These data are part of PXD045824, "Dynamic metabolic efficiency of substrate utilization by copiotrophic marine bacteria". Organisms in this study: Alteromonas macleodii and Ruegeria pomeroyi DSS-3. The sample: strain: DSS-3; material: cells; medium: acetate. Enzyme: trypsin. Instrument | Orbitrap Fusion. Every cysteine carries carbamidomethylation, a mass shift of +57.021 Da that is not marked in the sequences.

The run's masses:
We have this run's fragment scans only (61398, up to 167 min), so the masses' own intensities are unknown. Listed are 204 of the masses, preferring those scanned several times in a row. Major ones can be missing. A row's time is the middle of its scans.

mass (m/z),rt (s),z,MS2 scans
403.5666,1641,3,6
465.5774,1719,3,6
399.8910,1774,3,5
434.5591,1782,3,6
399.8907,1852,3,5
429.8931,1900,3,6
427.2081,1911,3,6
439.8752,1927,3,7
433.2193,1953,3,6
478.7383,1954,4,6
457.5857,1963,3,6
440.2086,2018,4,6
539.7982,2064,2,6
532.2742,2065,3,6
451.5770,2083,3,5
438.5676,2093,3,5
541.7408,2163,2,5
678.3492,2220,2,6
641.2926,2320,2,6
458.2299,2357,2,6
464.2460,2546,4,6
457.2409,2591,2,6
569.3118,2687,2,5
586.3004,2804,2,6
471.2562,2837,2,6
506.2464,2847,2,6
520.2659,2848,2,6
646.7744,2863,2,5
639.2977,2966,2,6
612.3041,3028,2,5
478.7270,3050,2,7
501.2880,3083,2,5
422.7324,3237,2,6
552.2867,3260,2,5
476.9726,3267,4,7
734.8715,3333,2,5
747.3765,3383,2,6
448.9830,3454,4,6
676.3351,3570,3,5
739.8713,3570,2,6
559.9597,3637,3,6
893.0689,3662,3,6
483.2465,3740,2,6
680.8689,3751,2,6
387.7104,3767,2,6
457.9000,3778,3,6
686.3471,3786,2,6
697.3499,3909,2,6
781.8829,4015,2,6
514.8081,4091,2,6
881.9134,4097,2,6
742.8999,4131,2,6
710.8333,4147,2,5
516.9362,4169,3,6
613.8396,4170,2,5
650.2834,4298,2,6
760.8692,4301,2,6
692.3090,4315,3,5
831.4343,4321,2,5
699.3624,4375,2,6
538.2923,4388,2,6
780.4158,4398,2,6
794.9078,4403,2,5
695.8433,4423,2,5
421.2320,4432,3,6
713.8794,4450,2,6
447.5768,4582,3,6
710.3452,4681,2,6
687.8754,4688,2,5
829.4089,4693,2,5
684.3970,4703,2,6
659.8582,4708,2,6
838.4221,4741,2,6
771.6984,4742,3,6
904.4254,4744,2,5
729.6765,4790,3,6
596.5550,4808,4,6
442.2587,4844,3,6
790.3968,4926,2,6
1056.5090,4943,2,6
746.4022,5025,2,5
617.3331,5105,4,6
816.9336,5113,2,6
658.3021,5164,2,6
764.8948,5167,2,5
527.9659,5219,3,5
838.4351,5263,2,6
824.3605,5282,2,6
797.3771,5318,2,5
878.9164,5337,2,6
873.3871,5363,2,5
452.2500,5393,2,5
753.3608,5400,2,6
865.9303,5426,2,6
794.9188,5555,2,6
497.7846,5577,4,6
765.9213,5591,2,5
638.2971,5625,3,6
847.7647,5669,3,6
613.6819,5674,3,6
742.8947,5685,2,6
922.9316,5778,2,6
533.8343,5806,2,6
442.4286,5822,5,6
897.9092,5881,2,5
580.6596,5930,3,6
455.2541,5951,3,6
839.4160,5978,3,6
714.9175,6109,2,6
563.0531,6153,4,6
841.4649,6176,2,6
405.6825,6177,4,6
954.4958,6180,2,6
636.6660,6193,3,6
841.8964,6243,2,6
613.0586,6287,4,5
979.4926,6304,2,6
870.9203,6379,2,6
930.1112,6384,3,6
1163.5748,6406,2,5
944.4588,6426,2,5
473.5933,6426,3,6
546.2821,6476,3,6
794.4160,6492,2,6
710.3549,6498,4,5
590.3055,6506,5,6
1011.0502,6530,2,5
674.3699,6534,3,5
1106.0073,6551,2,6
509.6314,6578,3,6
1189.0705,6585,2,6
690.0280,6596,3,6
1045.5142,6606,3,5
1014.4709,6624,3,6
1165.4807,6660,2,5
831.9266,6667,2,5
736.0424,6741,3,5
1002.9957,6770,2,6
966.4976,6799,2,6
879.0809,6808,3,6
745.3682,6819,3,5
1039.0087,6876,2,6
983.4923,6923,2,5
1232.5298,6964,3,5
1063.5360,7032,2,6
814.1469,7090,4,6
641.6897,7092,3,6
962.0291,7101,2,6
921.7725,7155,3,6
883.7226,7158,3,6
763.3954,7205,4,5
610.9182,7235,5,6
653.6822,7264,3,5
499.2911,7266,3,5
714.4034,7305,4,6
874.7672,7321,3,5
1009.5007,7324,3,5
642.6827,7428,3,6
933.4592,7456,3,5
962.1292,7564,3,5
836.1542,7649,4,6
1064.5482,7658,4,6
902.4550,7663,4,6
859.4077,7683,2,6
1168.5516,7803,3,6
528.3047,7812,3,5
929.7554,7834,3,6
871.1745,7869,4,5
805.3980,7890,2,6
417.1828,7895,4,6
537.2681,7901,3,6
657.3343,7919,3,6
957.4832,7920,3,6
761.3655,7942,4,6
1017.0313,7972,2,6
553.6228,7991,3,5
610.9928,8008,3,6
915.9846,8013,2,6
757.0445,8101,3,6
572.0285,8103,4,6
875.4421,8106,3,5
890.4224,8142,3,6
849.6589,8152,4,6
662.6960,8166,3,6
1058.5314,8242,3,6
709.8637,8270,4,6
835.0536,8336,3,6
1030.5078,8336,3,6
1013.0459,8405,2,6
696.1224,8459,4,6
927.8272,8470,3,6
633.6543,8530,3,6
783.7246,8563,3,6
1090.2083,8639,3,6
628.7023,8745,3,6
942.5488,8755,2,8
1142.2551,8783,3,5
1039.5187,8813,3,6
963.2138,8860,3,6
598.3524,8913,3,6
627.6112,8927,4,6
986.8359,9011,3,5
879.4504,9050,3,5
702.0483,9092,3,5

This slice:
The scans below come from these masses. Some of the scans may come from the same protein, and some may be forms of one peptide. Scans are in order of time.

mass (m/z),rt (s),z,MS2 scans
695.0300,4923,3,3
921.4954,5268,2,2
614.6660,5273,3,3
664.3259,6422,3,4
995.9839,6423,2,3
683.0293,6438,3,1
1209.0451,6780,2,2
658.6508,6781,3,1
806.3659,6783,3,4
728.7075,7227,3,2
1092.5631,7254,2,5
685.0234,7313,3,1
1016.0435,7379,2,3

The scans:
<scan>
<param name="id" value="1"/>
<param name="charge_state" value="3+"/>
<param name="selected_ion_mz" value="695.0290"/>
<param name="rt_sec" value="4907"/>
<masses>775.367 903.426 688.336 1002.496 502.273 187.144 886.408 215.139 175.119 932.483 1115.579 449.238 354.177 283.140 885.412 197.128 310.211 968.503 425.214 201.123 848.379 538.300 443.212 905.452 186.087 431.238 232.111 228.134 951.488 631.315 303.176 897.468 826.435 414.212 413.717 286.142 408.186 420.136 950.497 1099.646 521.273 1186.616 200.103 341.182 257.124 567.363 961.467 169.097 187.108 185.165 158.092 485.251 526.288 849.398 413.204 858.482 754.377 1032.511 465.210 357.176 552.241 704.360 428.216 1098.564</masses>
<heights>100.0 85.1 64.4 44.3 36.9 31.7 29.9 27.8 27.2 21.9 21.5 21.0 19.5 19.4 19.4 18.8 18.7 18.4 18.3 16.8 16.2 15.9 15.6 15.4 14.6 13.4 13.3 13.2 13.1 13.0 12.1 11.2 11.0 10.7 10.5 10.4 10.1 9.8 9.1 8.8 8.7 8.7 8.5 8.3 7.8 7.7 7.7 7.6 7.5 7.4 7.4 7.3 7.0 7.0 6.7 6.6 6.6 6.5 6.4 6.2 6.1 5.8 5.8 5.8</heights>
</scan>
Assignment: ITLSEPANAALVQSGEAQQR
Confidence in the match: 0.99
Peak identities:
158.092 → y1-NH3
169.097 → int. PA
175.119 → y1
186.087 → int. AN
187.144 → a2
197.128 → b2-H2O
200.103 → int. AQ
201.123 → int. LS
215.139 → b2
228.134 → int. VQ
257.124 → int. QQ
283.140 → int. PAN
303.176 → y2
310.211 → b3-H2O
354.177 → int. PANA
414.212 → y3-NH3
425.214 → int. PANAA
431.238 → y3
443.212 → y8-H2O++
485.251 → y4-NH3
502.273 → y4
526.288 → b5-H2O
538.300 → int. PANAAL
631.315 → y5
688.336 → y6
775.367 → y7
826.435 → b8
885.412 → y8-H2O
886.408 → y8-NH3
897.468 → b9
903.426 → y8
950.497 → b10-H2O
968.503 → b10
1002.496 → y9
1115.579 → y10
1186.616 → y11

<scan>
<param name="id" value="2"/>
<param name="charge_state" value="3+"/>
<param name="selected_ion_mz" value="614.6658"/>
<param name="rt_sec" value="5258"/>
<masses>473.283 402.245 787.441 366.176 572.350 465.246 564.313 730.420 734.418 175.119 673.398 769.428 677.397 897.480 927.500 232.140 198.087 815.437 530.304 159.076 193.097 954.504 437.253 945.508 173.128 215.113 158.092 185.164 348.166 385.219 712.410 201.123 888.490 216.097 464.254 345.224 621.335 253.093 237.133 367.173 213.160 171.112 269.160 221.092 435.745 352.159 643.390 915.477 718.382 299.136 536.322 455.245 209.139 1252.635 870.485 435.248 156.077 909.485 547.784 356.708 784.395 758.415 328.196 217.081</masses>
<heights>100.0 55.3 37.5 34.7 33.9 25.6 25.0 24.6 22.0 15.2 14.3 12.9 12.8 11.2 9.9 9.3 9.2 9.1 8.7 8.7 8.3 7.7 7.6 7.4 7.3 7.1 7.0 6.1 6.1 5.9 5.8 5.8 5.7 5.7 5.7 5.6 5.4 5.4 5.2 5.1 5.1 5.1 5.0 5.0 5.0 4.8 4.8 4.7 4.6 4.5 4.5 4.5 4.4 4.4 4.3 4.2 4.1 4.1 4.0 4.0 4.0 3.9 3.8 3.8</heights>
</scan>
Assignment: LDHVVLGYGTGGTVAGLGR
Confidence in the match: 0.99
Peak identities:
158.092 → y1-NH3
159.076 → int. GT
171.112 → int. LG
175.119 → y1
185.164 → int. VL-CO
193.097 → int. GY-CO
198.087 → int. GTG-H2O
201.123 → a2
209.139 → int. HV-CO
213.160 → int. VL
215.113 → y2-NH3
216.097 → int. GTG
221.092 → int. GY
232.140 → y2
237.133 → int. HV
253.093 → int. DH
328.196 → y3-NH3
345.224 → y3
348.166 → b3-H2O
352.159 → int. DHV
356.708 → y8-H2O++
366.176 → b3
385.219 → y4-NH3
402.245 → y4
435.745 → y10-H2O++
437.253 → a4
464.254 → y11-H2O++
465.246 → b4
473.283 → y5
536.322 → a5
547.784 → b11-H2O++
564.313 → b5
572.350 → y6
673.398 → y7
677.397 → b6
712.410 → y8-H2O
730.420 → y8
734.418 → b7
769.428 → y9-H2O
787.441 → y9
870.485 → y10-H2O
888.490 → y10
897.480 → b8
927.500 → y11-H2O
945.508 → y11
954.504 → b9
1252.635 → b13-H2O
Probably mixed in: KVAEGTVTEIGDLGLNAR (3+), giving y5 530.304, y6 643.390, y7 758.415, y8 815.437, b9 915.477

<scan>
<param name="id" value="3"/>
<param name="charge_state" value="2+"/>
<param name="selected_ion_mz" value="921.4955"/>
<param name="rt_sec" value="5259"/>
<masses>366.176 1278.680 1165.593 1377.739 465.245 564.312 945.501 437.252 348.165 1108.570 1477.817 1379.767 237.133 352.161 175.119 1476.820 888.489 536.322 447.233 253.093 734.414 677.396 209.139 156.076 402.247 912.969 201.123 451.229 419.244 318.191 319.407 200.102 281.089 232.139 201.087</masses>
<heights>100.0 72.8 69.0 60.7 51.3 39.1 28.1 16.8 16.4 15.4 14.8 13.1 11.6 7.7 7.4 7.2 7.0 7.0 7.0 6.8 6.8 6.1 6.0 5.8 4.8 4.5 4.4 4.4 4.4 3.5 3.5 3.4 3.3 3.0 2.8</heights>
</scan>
The same neutral mass as scan 2, in a different charge state and at about the same time. Shared peaks include scan 2's b5, b6, b7, y1, y2, y4, y10 and y11.
Assignment: LDHVVLGYGTGGTVAGLGR
Confidence in the match: 0.99
Peak identities:
175.119 → y1
201.123 → a2
209.139 → int. HV-CO
232.139 → y2
237.133 → int. HV
253.093 → int. DH
348.165 → b3-H2O
352.161 → int. DHV
366.176 → b3
402.247 → y4
437.252 → a4
447.233 → b4-H2O
451.229 → int. DHVV
465.245 → b4
536.322 → a5
564.312 → b5
677.396 → b6
734.414 → b7
888.489 → y10
945.501 → y11
1108.570 → y12
1165.593 → y13
1278.680 → y14
1377.739 → y15
1476.820 → y16

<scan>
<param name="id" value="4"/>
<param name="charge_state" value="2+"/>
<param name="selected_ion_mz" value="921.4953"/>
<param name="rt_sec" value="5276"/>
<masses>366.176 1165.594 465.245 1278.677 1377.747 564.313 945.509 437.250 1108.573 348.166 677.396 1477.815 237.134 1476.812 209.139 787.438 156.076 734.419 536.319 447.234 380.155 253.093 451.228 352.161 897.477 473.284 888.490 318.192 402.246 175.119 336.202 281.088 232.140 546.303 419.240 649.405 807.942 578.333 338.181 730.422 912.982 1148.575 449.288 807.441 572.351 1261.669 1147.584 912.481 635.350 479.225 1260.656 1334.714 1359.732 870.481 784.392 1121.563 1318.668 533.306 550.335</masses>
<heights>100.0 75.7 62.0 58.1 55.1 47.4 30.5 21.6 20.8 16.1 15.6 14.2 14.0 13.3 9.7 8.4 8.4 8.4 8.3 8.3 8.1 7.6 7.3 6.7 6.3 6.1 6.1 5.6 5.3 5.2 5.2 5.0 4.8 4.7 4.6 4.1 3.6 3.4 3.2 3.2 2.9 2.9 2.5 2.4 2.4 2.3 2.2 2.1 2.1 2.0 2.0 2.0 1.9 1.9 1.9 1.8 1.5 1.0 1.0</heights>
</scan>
The same precursor as scan 3 and at about the same time. The peaks in common include that scan's y4, y10, y11, y12, y13, y14, y15 and y16.
Assignment: LDHVVLGYGTGGTVAGLGR
Confidence in the match: 0.99
Peak identities:
175.119 → y1
209.139 → int. HV-CO
232.140 → y2
237.134 → int. HV
253.093 → int. DH
336.202 → int. HVV
338.181 → a3
348.166 → b3-H2O
352.161 → int. DHV
366.176 → b3
402.246 → y4
437.250 → a4
447.234 → b4-H2O
449.288 → int. HVVL
451.228 → int. DHVV
465.245 → b4
473.284 → y5
536.319 → a5
546.303 → b5-H2O
564.313 → b5
572.351 → y6
649.405 → a6
677.396 → b6
730.422 → y8
734.419 → b7
787.438 → y9
807.441 → y17++
807.942 → y17++ 13C
870.481 → y10-H2O
888.490 → y10
897.477 → b8
912.982 → precursor-NH3++
945.509 → y11
1108.573 → y12
1147.584 → y13-H2O
1148.575 → y13-NH3
1165.594 → y13
1260.656 → y14-H2O
1261.669 → y14-H2O 13C
1278.677 → y14
1359.732 → y15-H2O
1377.747 → y15
1476.812 → y16
1477.815 → y16 13C

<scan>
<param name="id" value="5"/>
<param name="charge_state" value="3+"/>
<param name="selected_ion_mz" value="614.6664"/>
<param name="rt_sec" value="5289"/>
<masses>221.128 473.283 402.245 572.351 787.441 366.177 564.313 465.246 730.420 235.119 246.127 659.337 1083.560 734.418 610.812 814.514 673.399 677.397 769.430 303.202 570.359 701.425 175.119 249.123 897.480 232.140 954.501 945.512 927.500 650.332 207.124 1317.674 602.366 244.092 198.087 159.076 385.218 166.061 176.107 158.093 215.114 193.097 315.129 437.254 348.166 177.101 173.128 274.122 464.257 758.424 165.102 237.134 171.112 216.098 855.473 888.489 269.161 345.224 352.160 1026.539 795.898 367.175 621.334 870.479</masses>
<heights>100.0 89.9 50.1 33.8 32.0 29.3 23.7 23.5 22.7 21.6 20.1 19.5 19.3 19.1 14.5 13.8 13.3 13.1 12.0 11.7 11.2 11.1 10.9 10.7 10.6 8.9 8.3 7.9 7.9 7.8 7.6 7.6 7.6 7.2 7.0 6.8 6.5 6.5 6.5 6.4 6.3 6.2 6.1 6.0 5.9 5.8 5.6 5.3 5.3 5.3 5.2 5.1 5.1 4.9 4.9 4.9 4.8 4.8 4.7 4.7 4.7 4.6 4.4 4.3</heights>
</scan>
The same neutral mass as scan 3, at another charge and at about the same time. Shared peaks include scan 3's b5, b6, b7, y1, y2, y4, y10 and y11.
Assignment: LDHVVLGYGTGGTVAGLGR
Confidence in the match: 0.99
Peak identities:
158.093 → y1-NH3
159.076 → int. GT
171.112 → int. LG
175.119 → y1
198.087 → int. GTG-H2O
215.114 → y2-NH3
216.098 → int. GTG
232.140 → y2
237.134 → int. HV
345.224 → y3
348.166 → b3-H2O
352.160 → int. DHV
366.177 → b3
385.218 → y4-NH3
402.245 → y4
464.257 → y11-H2O++
465.246 → b4
473.283 → y5
564.313 → b5
572.351 → y6
673.399 → y7
677.397 → b6
730.420 → y8
734.418 → b7
769.430 → y9-H2O
787.441 → y9
870.479 → y10-H2O
888.489 → y10
897.480 → b8
927.500 → y11-H2O
945.512 → y11
954.501 → b9
Probably mixed in: TFCIPHGGGGPGMGPIGVK (3+), giving b2 249.123, y3 303.202, y6 570.359, y8 758.424, y9 855.473, y12 1026.539, y13 1083.560, y15 1317.674

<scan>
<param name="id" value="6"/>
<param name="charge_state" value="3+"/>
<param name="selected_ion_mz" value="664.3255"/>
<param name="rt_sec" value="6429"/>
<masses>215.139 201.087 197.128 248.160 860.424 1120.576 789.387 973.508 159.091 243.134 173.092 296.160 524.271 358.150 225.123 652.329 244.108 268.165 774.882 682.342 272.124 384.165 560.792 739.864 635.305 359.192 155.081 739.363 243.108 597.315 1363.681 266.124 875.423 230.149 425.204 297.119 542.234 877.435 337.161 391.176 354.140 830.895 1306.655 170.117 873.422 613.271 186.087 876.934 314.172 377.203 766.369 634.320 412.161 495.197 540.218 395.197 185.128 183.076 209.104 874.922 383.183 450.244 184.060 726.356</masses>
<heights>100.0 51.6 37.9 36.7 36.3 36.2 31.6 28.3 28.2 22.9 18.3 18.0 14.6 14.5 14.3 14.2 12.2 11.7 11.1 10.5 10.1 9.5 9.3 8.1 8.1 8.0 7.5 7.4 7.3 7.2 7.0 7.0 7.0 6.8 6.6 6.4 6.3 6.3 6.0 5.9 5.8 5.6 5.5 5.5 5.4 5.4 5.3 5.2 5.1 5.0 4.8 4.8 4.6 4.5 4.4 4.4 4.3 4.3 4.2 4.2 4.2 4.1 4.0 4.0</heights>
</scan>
Assignment: ELAEANGWFLAHQFETK
Confidence in the match: 0.99
Peak identities:
159.091 → imm W
173.092 → int. AE-CO
183.076 → int. AE-H2O
185.128 → int. LA
186.087 → int. AN
201.087 → int. AE
209.104 → int. AH
215.139 → a2
225.123 → b2-H2O
230.149 → y2-H2O
243.108 → int. ANG
243.134 → b2
244.108 → int. GW
248.160 → y2
266.124 → int. HQ
272.124 → int. AEA
296.160 → b3-H2O
314.172 → b3
337.161 → int. AHQ
358.150 → int. NGW
359.192 → y3-H2O
377.203 → y3
391.176 → int. GWF
395.197 → y6++
425.204 → b4-H2O
450.244 → int. LAHQ
524.271 → y4
542.234 → int. HQFE
560.792 → y9++
634.320 → y5-H2O
635.305 → y5-NH3
652.329 → y5
682.342 → y11++
739.363 → y12++
739.864 → y12++ 13C
766.369 → y13-NH3++
774.882 → y13++
789.387 → y6
830.895 → y14-NH3++
860.424 → y7
874.922 → y15++
875.423 → y15++ 13C
973.508 → y8
1120.576 → y9
1306.655 → y10
1363.681 → y11

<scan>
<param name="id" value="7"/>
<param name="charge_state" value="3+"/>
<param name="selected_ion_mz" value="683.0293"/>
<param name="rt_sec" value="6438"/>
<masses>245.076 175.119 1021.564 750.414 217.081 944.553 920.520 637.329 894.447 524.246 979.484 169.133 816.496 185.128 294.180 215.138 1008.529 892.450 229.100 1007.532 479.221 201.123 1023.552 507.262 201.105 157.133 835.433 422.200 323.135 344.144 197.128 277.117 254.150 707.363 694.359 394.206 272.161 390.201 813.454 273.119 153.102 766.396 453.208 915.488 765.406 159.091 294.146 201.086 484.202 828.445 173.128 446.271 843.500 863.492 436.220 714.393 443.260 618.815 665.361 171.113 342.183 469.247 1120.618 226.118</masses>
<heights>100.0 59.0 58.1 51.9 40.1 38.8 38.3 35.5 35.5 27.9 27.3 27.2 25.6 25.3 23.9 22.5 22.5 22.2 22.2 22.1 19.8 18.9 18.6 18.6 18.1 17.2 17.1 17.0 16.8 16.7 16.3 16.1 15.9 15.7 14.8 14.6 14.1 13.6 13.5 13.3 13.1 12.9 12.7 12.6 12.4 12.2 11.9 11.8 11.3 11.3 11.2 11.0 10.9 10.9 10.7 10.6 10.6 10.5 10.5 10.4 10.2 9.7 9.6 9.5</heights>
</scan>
Assignment: LAAEEGILTGISGGASLAAAM[Oxidation]K
Confidence in the match: 0.90
Peak identities:
157.133 → a2
185.128 → b2
277.117 → y2-NH3
294.146 → y2
436.220 → y4
443.260 → y5-CH4SO
507.262 → y5
707.363 → y7
835.433 → y9
892.450 → y10
915.488 → y11-CH4SO
979.484 → y11

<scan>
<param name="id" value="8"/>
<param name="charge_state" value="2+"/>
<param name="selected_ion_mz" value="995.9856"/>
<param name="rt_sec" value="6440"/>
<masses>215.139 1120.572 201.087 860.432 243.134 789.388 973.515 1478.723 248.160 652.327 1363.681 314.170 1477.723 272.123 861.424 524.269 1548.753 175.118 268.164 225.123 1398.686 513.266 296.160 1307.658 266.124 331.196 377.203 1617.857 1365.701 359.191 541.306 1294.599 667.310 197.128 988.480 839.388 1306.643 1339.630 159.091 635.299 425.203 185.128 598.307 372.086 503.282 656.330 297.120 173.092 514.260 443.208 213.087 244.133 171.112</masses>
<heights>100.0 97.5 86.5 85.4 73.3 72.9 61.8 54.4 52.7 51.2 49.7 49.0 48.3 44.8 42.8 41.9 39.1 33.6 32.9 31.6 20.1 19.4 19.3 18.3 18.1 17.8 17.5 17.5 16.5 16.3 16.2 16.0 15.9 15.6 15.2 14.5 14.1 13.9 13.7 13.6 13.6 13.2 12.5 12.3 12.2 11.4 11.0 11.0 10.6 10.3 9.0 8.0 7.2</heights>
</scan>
The same neutral mass as scan 6, at another charge and at about the same time. The peaks in common include scan 6's y4, y5, y6, y7, y8, y9, y10 and y11.
Assignment: ELAEANGWFLAHQFETK
Confidence in the match: 0.99
Peak identities:
159.091 → imm W
173.092 → int. AE-CO
185.128 → int. LA
201.087 → int. AE
215.139 → a2
225.123 → b2-H2O
243.134 → b2
248.160 → y2
266.124 → int. HQ
272.123 → int. AEA
296.160 → b3-H2O
314.170 → b3
359.191 → y3-H2O
377.203 → y3
425.203 → b4-H2O
443.208 → b4
514.260 → b5
524.269 → y4
635.299 → y5-NH3
652.327 → y5
667.310 → b7-H2O
789.388 → y6
839.388 → y14++
860.432 → y7
973.515 → y8
1120.572 → y9
1306.643 → y10
1307.658 → y10 13C
1339.630 → b12
1363.681 → y11
1477.723 → y12
1478.723 → y12 13C
1548.753 → y13

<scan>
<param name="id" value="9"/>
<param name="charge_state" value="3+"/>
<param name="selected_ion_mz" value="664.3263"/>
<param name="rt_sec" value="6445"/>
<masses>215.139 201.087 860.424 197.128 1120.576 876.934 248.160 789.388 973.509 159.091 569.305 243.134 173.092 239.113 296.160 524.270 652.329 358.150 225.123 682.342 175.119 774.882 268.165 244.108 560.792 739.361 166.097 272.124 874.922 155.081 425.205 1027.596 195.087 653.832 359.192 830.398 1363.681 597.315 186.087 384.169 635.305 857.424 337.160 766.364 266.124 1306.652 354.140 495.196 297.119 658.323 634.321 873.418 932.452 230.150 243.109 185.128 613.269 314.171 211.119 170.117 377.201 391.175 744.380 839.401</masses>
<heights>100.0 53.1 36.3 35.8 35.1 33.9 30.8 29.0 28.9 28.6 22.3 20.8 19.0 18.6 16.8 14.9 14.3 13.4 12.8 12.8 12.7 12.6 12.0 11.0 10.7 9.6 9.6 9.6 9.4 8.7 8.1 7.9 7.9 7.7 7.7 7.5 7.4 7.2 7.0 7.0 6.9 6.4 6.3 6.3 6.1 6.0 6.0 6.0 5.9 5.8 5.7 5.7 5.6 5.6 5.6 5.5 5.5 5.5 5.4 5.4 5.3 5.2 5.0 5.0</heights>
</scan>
The same neutral mass as scan 8, in a different charge state and at about the same time. Recurring here: scan 8's y5, y6, y7, y8, y9, y10, y11 and y14++.
Assignment: ELAEANGWFLAHQFETK
Confidence in the match: 0.99
Peak identities:
159.091 → imm W
173.092 → int. AE-CO
185.128 → int. LA
186.087 → int. AN
201.087 → int. AE
215.139 → a2
225.123 → b2-H2O
230.150 → y2-H2O
243.109 → int. ANG
243.134 → b2
244.108 → int. GW
248.160 → y2
266.124 → int. HQ
272.124 → int. AEA
296.160 → b3-H2O
314.171 → b3
337.160 → int. AHQ
358.150 → int. NGW
359.192 → y3-H2O
377.201 → y3
391.175 → int. GWF
425.205 → b4-H2O
524.270 → y4
560.792 → y9++
634.321 → y5-H2O
635.305 → y5-NH3
652.329 → y5
653.832 → y10++
658.323 → precursor-H2O+++
682.342 → y11++
739.361 → y12++
766.364 → y13-NH3++
774.882 → y13++
789.388 → y6
830.398 → y14-H2O++
839.401 → y14++
860.424 → y7
874.922 → y15++
973.509 → y8
1120.576 → y9
1306.652 → y10
1363.681 → y11

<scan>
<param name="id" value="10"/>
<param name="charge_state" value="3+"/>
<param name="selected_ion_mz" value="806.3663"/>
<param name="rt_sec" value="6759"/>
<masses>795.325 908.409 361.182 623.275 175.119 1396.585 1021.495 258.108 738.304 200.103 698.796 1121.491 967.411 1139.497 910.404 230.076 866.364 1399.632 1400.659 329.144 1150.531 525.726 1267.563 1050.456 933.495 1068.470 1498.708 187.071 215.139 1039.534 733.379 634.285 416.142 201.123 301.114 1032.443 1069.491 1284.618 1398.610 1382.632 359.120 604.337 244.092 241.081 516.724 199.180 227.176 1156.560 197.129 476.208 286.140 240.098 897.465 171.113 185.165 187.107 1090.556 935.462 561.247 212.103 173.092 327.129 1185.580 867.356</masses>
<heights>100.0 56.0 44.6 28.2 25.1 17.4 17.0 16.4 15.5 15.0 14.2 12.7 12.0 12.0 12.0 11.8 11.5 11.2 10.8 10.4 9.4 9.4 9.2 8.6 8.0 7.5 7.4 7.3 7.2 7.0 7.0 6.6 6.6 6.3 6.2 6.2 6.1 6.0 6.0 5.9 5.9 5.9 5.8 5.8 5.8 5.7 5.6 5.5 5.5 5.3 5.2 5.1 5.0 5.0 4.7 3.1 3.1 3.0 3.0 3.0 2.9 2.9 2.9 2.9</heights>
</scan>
Assignment: DNADIHEATTAQEILGDFDGER
Confidence in the match: 0.99
Peak identities:
171.113 → int. LG
173.092 → int. AT
175.119 → y1
187.071 → int. AD
199.180 → int. IL-CO
200.103 → int. AQ
227.176 → int. IL
230.076 → b2
240.098 → int. QE-H2O
258.108 → int. QE
286.140 → int. LGD
301.114 → b3
329.144 → int. AQE
361.182 → y3
416.142 → b4
476.208 → y4
525.726 → b10-H2O++
561.247 → b11-H2O++
623.275 → y5
634.285 → b12++
698.796 → b13++
738.304 → y6
795.325 → b7
866.364 → b8
908.409 → y8
967.411 → b9
1021.495 → y9
1050.456 → b10-H2O
1068.470 → b10
1121.491 → b11-H2O
1139.497 → b11
1150.531 → y10
1267.563 → b12
1396.585 → b13

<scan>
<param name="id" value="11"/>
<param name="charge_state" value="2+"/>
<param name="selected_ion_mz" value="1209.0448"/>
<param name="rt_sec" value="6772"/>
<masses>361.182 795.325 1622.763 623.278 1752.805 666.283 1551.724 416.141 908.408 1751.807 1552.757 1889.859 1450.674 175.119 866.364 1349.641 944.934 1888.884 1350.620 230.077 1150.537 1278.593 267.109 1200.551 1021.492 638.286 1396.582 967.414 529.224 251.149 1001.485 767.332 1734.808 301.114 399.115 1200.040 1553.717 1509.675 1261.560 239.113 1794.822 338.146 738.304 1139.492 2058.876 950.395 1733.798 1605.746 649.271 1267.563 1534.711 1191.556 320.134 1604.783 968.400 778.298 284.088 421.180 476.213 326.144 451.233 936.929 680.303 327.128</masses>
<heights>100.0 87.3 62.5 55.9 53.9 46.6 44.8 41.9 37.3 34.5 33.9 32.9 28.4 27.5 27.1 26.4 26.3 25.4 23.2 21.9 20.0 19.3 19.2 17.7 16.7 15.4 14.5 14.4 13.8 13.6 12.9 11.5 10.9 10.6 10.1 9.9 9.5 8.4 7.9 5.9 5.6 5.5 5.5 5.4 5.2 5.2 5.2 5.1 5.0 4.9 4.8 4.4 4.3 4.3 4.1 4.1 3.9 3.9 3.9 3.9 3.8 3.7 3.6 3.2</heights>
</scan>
Same neutral mass as scan 10, in a different charge state and at about the same time. Recurring here: that scan's y1, y3, y4, y5, y6, y8, y9 and y10.
Assignment: DNADIHEATTAQEILGDFDGER
Confidence in the match: 0.99
Peak identities:
175.119 → y1
230.077 → b2
239.113 → int. HE-CO
251.149 → int. IH
267.109 → int. HE
284.088 → b3-NH3
301.114 → b3
320.134 → int. HEA-H2O
338.146 → int. HEA
361.182 → y3
399.115 → b4-NH3
416.141 → b4
451.233 → int. IHEA
476.213 → y4
529.224 → b5
623.278 → y5
638.286 → a6
666.283 → b6
738.304 → y6
767.332 → a7
778.298 → b7-NH3
795.325 → b7
866.364 → b8
908.408 → y8
944.934 → y17++
967.414 → b9
1001.485 → y18++
1021.492 → y9
1139.492 → b11
1150.537 → y10
1200.040 → precursor-H2O++
1200.551 → precursor-H2O++ 13C
1261.560 → y11-NH3
1267.563 → b12
1278.593 → y11
1349.641 → y12
1450.674 → y13
1509.675 → b14
1534.711 → y14-NH3
1551.724 → y14
1605.746 → b15-NH3
1622.763 → b15
1733.798 → y16-H2O
1751.807 → y16
1752.805 → y16 13C
1794.822 → b17

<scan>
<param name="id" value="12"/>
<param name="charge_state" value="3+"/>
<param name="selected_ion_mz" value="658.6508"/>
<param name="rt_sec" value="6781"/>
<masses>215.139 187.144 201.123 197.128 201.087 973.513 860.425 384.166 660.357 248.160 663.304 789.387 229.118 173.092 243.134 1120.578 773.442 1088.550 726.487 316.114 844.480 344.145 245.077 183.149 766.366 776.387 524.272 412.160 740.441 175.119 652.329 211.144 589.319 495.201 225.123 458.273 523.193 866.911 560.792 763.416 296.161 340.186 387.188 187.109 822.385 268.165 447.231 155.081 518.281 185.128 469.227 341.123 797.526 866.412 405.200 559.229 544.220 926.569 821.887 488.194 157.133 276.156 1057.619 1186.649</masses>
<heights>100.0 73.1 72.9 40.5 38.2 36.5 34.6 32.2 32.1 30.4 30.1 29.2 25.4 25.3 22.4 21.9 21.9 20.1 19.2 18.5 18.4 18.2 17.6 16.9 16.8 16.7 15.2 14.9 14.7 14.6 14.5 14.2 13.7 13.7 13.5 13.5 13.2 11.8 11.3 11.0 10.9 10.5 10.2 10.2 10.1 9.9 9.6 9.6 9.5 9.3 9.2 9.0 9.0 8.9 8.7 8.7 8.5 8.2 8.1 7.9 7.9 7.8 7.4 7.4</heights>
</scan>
Against scan 6, the neutral mass is about 17.02 Da lighter. Shared peaks include scan 6's y2, y4, y5, y6, y7, y8, y9 and y9++. Moved by the same mass, divided by the ion's charge: scan 6's y13++ to 766.366, y15++ to 866.412.
Assignment: ELAEAN[Ammonia-loss]GWFLAHQFETK
Confidence in the match: 0.70
Close rivals: other (prob. 0.30)
Peak identities:
215.139 → a2
225.123 → b2-H2O
243.134 → b2
248.160 → y2
296.161 → b3-H2O
341.123 → int. N[Ammonia-loss]GW
412.160 → int. AN[Ammonia-loss]GW
488.194 → int. N[Ammonia-loss]GWF
524.272 → y4
560.792 → y9++
652.329 → y5
766.366 → y13++
789.387 → y6
821.887 → y14-H2O++
822.385 → y14-H2O++ 13C
860.425 → y7
866.412 → y15++
866.911 → y15++ 13C
973.513 → y8
1120.578 → y9

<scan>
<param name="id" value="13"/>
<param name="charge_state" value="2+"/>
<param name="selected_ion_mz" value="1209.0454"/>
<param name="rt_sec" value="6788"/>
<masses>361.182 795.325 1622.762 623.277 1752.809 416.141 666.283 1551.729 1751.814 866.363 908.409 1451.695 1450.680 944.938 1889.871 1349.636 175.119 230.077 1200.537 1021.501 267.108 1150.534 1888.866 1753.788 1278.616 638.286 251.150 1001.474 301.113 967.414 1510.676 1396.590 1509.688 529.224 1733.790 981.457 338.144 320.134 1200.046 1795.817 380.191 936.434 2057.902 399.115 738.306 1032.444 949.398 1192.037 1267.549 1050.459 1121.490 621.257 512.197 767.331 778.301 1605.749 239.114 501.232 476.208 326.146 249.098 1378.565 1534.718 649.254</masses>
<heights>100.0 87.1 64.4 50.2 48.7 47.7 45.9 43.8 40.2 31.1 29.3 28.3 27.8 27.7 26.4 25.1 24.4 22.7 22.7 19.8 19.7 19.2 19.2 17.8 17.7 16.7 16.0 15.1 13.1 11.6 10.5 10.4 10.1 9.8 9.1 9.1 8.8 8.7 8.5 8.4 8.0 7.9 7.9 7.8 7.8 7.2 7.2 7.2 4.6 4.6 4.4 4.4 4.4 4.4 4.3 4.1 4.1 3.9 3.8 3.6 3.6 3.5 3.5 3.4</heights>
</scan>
The same neutral mass as scan 10, at another charge and at about the same time. Shared peaks include that scan's y1, y3, y4, y5, y6, y8, y9 and y10.
Assignment: DNADIHEATTAQEILGDFDGER
Confidence in the match: 0.99
Peak identities:
175.119 → y1
230.077 → b2
239.114 → int. HE-CO
249.098 → int. HE-H2O
251.150 → int. IH
267.108 → int. HE
301.113 → b3
320.134 → int. HEA-H2O
338.144 → int. HEA
361.182 → y3
380.191 → int. IHE
399.115 → b4-NH3
416.141 → b4
476.208 → y4
501.232 → a5
512.197 → b5-NH3
529.224 → b5
623.277 → y5
638.286 → a6
649.254 → b6-NH3
666.283 → b6
738.306 → y6
767.331 → a7
778.301 → b7-NH3
795.325 → b7
866.363 → b8
908.409 → y8
944.938 → y17++
949.398 → b9-H2O
967.414 → b9
1001.474 → y18++
1021.501 → y9
1050.459 → b10-H2O
1121.490 → b11-H2O
1150.534 → y10
1200.046 → precursor-H2O++
1200.537 → precursor-NH3++
1267.549 → b12
1349.636 → y12
1396.590 → b13
1450.680 → y13
1451.695 → y13 13C
1509.688 → b14
1534.718 → y14-NH3
1551.729 → y14
1605.749 → b15-NH3
1622.762 → b15
1733.790 → y16-H2O
1751.814 → y16
1752.809 → y16 13C
1888.866 → y17
1889.871 → y17 13C

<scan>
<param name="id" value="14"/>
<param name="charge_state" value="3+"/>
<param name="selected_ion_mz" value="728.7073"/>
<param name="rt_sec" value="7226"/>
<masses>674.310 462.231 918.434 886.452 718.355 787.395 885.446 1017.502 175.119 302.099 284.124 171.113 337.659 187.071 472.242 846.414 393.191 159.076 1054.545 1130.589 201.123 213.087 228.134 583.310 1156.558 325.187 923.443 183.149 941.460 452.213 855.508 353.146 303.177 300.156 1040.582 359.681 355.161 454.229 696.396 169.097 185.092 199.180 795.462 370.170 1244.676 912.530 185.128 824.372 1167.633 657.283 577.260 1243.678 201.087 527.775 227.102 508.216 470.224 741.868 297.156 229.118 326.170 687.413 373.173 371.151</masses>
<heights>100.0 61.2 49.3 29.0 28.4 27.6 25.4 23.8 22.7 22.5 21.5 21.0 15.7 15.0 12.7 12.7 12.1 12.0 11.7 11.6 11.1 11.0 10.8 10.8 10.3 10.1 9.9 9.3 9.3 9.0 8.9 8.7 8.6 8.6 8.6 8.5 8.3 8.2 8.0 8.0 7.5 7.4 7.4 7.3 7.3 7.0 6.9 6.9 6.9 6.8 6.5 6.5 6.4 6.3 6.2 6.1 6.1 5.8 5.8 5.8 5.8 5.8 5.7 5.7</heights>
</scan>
Assignment: VAETAPEGSVLLVMLPDTGER
Confidence in the match: 0.90
Peak identities:
159.076 → int. TG
169.097 → int. AP
171.113 → b2
175.119 → y1
185.092 → int. PD-CO
187.071 → int. EG
201.087 → int. AE
213.087 → int. PD
227.102 → int. PE
284.124 → int. PEG
300.156 → b3
326.170 → int. LPD
337.659 → y6++
355.161 → int. APEG
373.173 → int. AETA
454.229 → b5-H2O
462.231 → y4
470.224 → int. PEGSV
472.242 → b5
577.260 → y5
583.310 → int. PEGSVL
657.283 → y6-NH3
674.310 → y6
787.395 → y7
824.372 → b9-H2O
918.434 → y8
923.443 → b10-H2O
941.460 → b10
1017.502 → y9
1054.545 → b11
1130.589 → y10
1167.633 → b12
1243.678 → y11
1244.676 → y11 13C

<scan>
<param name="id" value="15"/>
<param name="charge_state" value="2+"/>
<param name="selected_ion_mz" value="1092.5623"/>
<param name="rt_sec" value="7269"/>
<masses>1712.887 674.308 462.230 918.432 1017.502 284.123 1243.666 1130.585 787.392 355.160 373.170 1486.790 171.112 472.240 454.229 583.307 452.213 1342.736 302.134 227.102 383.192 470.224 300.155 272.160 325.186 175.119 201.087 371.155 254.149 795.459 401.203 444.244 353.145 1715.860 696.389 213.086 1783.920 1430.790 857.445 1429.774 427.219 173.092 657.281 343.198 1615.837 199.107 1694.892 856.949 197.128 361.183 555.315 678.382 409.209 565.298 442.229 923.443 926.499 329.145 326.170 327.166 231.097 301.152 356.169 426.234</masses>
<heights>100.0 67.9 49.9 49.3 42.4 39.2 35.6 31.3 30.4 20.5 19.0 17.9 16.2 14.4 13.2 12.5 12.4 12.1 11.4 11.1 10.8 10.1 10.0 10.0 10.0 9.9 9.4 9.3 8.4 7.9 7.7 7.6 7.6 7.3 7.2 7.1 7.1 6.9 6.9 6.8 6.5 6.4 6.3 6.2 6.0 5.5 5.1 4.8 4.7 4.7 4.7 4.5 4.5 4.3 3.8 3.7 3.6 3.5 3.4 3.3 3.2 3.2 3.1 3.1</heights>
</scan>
The same neutral mass as scan 14, in a different charge state. The peaks in common include scan 14's y1, y4, y6, y7, y8, y9, y10 and y11.
Assignment: VAETAPEGSVLLVMLPDTGER
Confidence in the match: 0.99
Peak identities:
171.112 → b2
173.092 → int. TA
175.119 → y1
199.107 → int. PE-CO
201.087 → int. AE
213.086 → int. PD
227.102 → int. PE
231.097 → int. ET
272.160 → a3
284.123 → int. PEG
300.155 → b3
302.134 → int. AET
326.170 → int. LPD
355.160 → int. APEG
361.183 → y3
371.155 → int. PEGS
373.170 → int. AETA
383.192 → b4-H2O
401.203 → b4
427.219 → int. LPDT
444.244 → a5
454.229 → b5-H2O
462.230 → y4
470.224 → int. PEGSV
472.240 → b5
583.307 → int. PEGSVL
657.281 → y6-NH3
674.308 → y6
787.392 → y7
856.949 → y16++
857.445 → y16++ 13C
918.432 → y8
923.443 → b10-H2O
1017.502 → y9
1130.585 → y10
1243.666 → y11
1342.736 → y12
1429.774 → y13
1430.790 → y13 13C
1486.790 → y14
1615.837 → y15
1712.887 → y16
1783.920 → y17

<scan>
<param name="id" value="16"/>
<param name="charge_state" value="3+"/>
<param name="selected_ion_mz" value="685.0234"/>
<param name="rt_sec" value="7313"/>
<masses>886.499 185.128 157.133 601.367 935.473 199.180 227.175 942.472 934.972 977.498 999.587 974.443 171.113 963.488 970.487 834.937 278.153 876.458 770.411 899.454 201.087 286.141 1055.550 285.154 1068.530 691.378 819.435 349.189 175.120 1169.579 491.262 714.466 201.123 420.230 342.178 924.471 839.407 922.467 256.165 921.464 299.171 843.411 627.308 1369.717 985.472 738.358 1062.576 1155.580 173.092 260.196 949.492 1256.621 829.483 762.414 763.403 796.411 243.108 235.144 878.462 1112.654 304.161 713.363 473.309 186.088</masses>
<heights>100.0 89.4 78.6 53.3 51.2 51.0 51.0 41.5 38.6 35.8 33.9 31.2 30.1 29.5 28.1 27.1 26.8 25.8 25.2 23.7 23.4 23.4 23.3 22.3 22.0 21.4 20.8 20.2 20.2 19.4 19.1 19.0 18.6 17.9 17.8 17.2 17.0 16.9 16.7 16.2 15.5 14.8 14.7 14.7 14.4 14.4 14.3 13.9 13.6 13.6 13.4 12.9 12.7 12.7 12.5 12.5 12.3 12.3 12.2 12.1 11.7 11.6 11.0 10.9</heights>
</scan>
Assignment: no peptide assigned

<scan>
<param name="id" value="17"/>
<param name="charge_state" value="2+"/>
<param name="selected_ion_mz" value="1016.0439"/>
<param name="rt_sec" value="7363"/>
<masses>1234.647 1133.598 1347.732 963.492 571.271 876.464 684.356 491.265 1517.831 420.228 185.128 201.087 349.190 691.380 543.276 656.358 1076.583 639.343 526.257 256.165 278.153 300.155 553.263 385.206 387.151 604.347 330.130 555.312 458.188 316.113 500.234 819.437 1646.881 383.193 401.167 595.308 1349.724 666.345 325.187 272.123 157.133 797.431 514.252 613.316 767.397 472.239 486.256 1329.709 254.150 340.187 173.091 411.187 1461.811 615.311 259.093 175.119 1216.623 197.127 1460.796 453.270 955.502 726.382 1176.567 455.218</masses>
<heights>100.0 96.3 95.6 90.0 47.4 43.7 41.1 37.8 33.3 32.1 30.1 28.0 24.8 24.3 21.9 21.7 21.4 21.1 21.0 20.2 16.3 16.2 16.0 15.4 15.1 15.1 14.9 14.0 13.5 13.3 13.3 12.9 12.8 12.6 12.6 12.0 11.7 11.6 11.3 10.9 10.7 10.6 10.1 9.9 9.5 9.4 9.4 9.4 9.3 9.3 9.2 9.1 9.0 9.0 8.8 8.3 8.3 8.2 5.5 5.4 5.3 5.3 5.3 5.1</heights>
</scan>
Compared with scan 7, this peptide measures about 15.99 Da lighter. Recurring here: that scan's b2. Shifted by that mass: scan 7's y2 to 278.153, y4 to 420.228, y5 to 491.265, y7 to 691.380, y9 to 819.437.
Assignment: LAAEEGILTGISGGASLAAAMK
Confidence in the match: 0.99
Peak identities:
157.133 → a2
173.091 → int. AE-CO
185.128 → b2
201.087 → int. AE
256.165 → b3
259.093 → int. EE
272.123 → int. AAE
278.153 → y2
300.155 → int. EGI
316.113 → int. EEG
330.130 → int. AEE
349.190 → y3
385.206 → b4
387.151 → int. AEEG
401.167 → int. AAEE
420.228 → y4
486.256 → a5
491.265 → y5
514.252 → b5
543.276 → a6
553.263 → b6-H2O
571.271 → b6
604.347 → y6
656.358 → a7
666.345 → b7-H2O
684.356 → b7
691.380 → y7
797.431 → b8
819.437 → y9
876.464 → y10
955.502 → b10
963.492 → y11
1076.583 → y12
1133.598 → y13
1216.623 → y14-H2O
1234.647 → y14
1329.709 → y15-H2O
1347.732 → y15
1460.796 → y16
1461.811 → y16 13C
1517.831 → y17
1646.881 → y18

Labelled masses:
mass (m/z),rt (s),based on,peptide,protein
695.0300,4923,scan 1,ITLSEPANAALVQSGEAQQR,cysK
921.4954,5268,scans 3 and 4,LDHVVLGYGTGGTVAGLGR,cysK
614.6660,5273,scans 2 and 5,LDHVVLGYGTGGTVAGLGR,cysK
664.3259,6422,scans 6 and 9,ELAEANGWFLAHQFETK,cysK
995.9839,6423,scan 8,ELAEANGWFLAHQFETK,cysK
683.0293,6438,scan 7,LAAEEGILTGISGGASLAAAM[Oxidation]K,cysK
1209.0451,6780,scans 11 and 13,DNADIHEATTAQEILGDFDGER,cysK
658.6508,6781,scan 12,ELAEAN[Ammonia-loss]GWFLAHQFETK (uncertain),"cysK, if the peptide is right"
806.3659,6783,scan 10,DNADIHEATTAQEILGDFDGER,cysK
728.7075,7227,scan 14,VAETAPEGSVLLVMLPDTGER,cysK
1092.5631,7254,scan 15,VAETAPEGSVLLVMLPDTGER,cysK
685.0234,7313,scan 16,unknown,-
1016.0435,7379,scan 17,LAAEEGILTGISGGASLAAAMK,cysK

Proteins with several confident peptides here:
- Scans 1, 2, 3, 4, 5, 6, 7, 8, 9, 10, 11, 13, 14, 15 and 17: 6 peptides of Cysteine synthase B (cysK, Q5LR83). These scans cover residues 138-195, 206-225 and 282-324 of its 354 residues. Scan 12 may belong here too.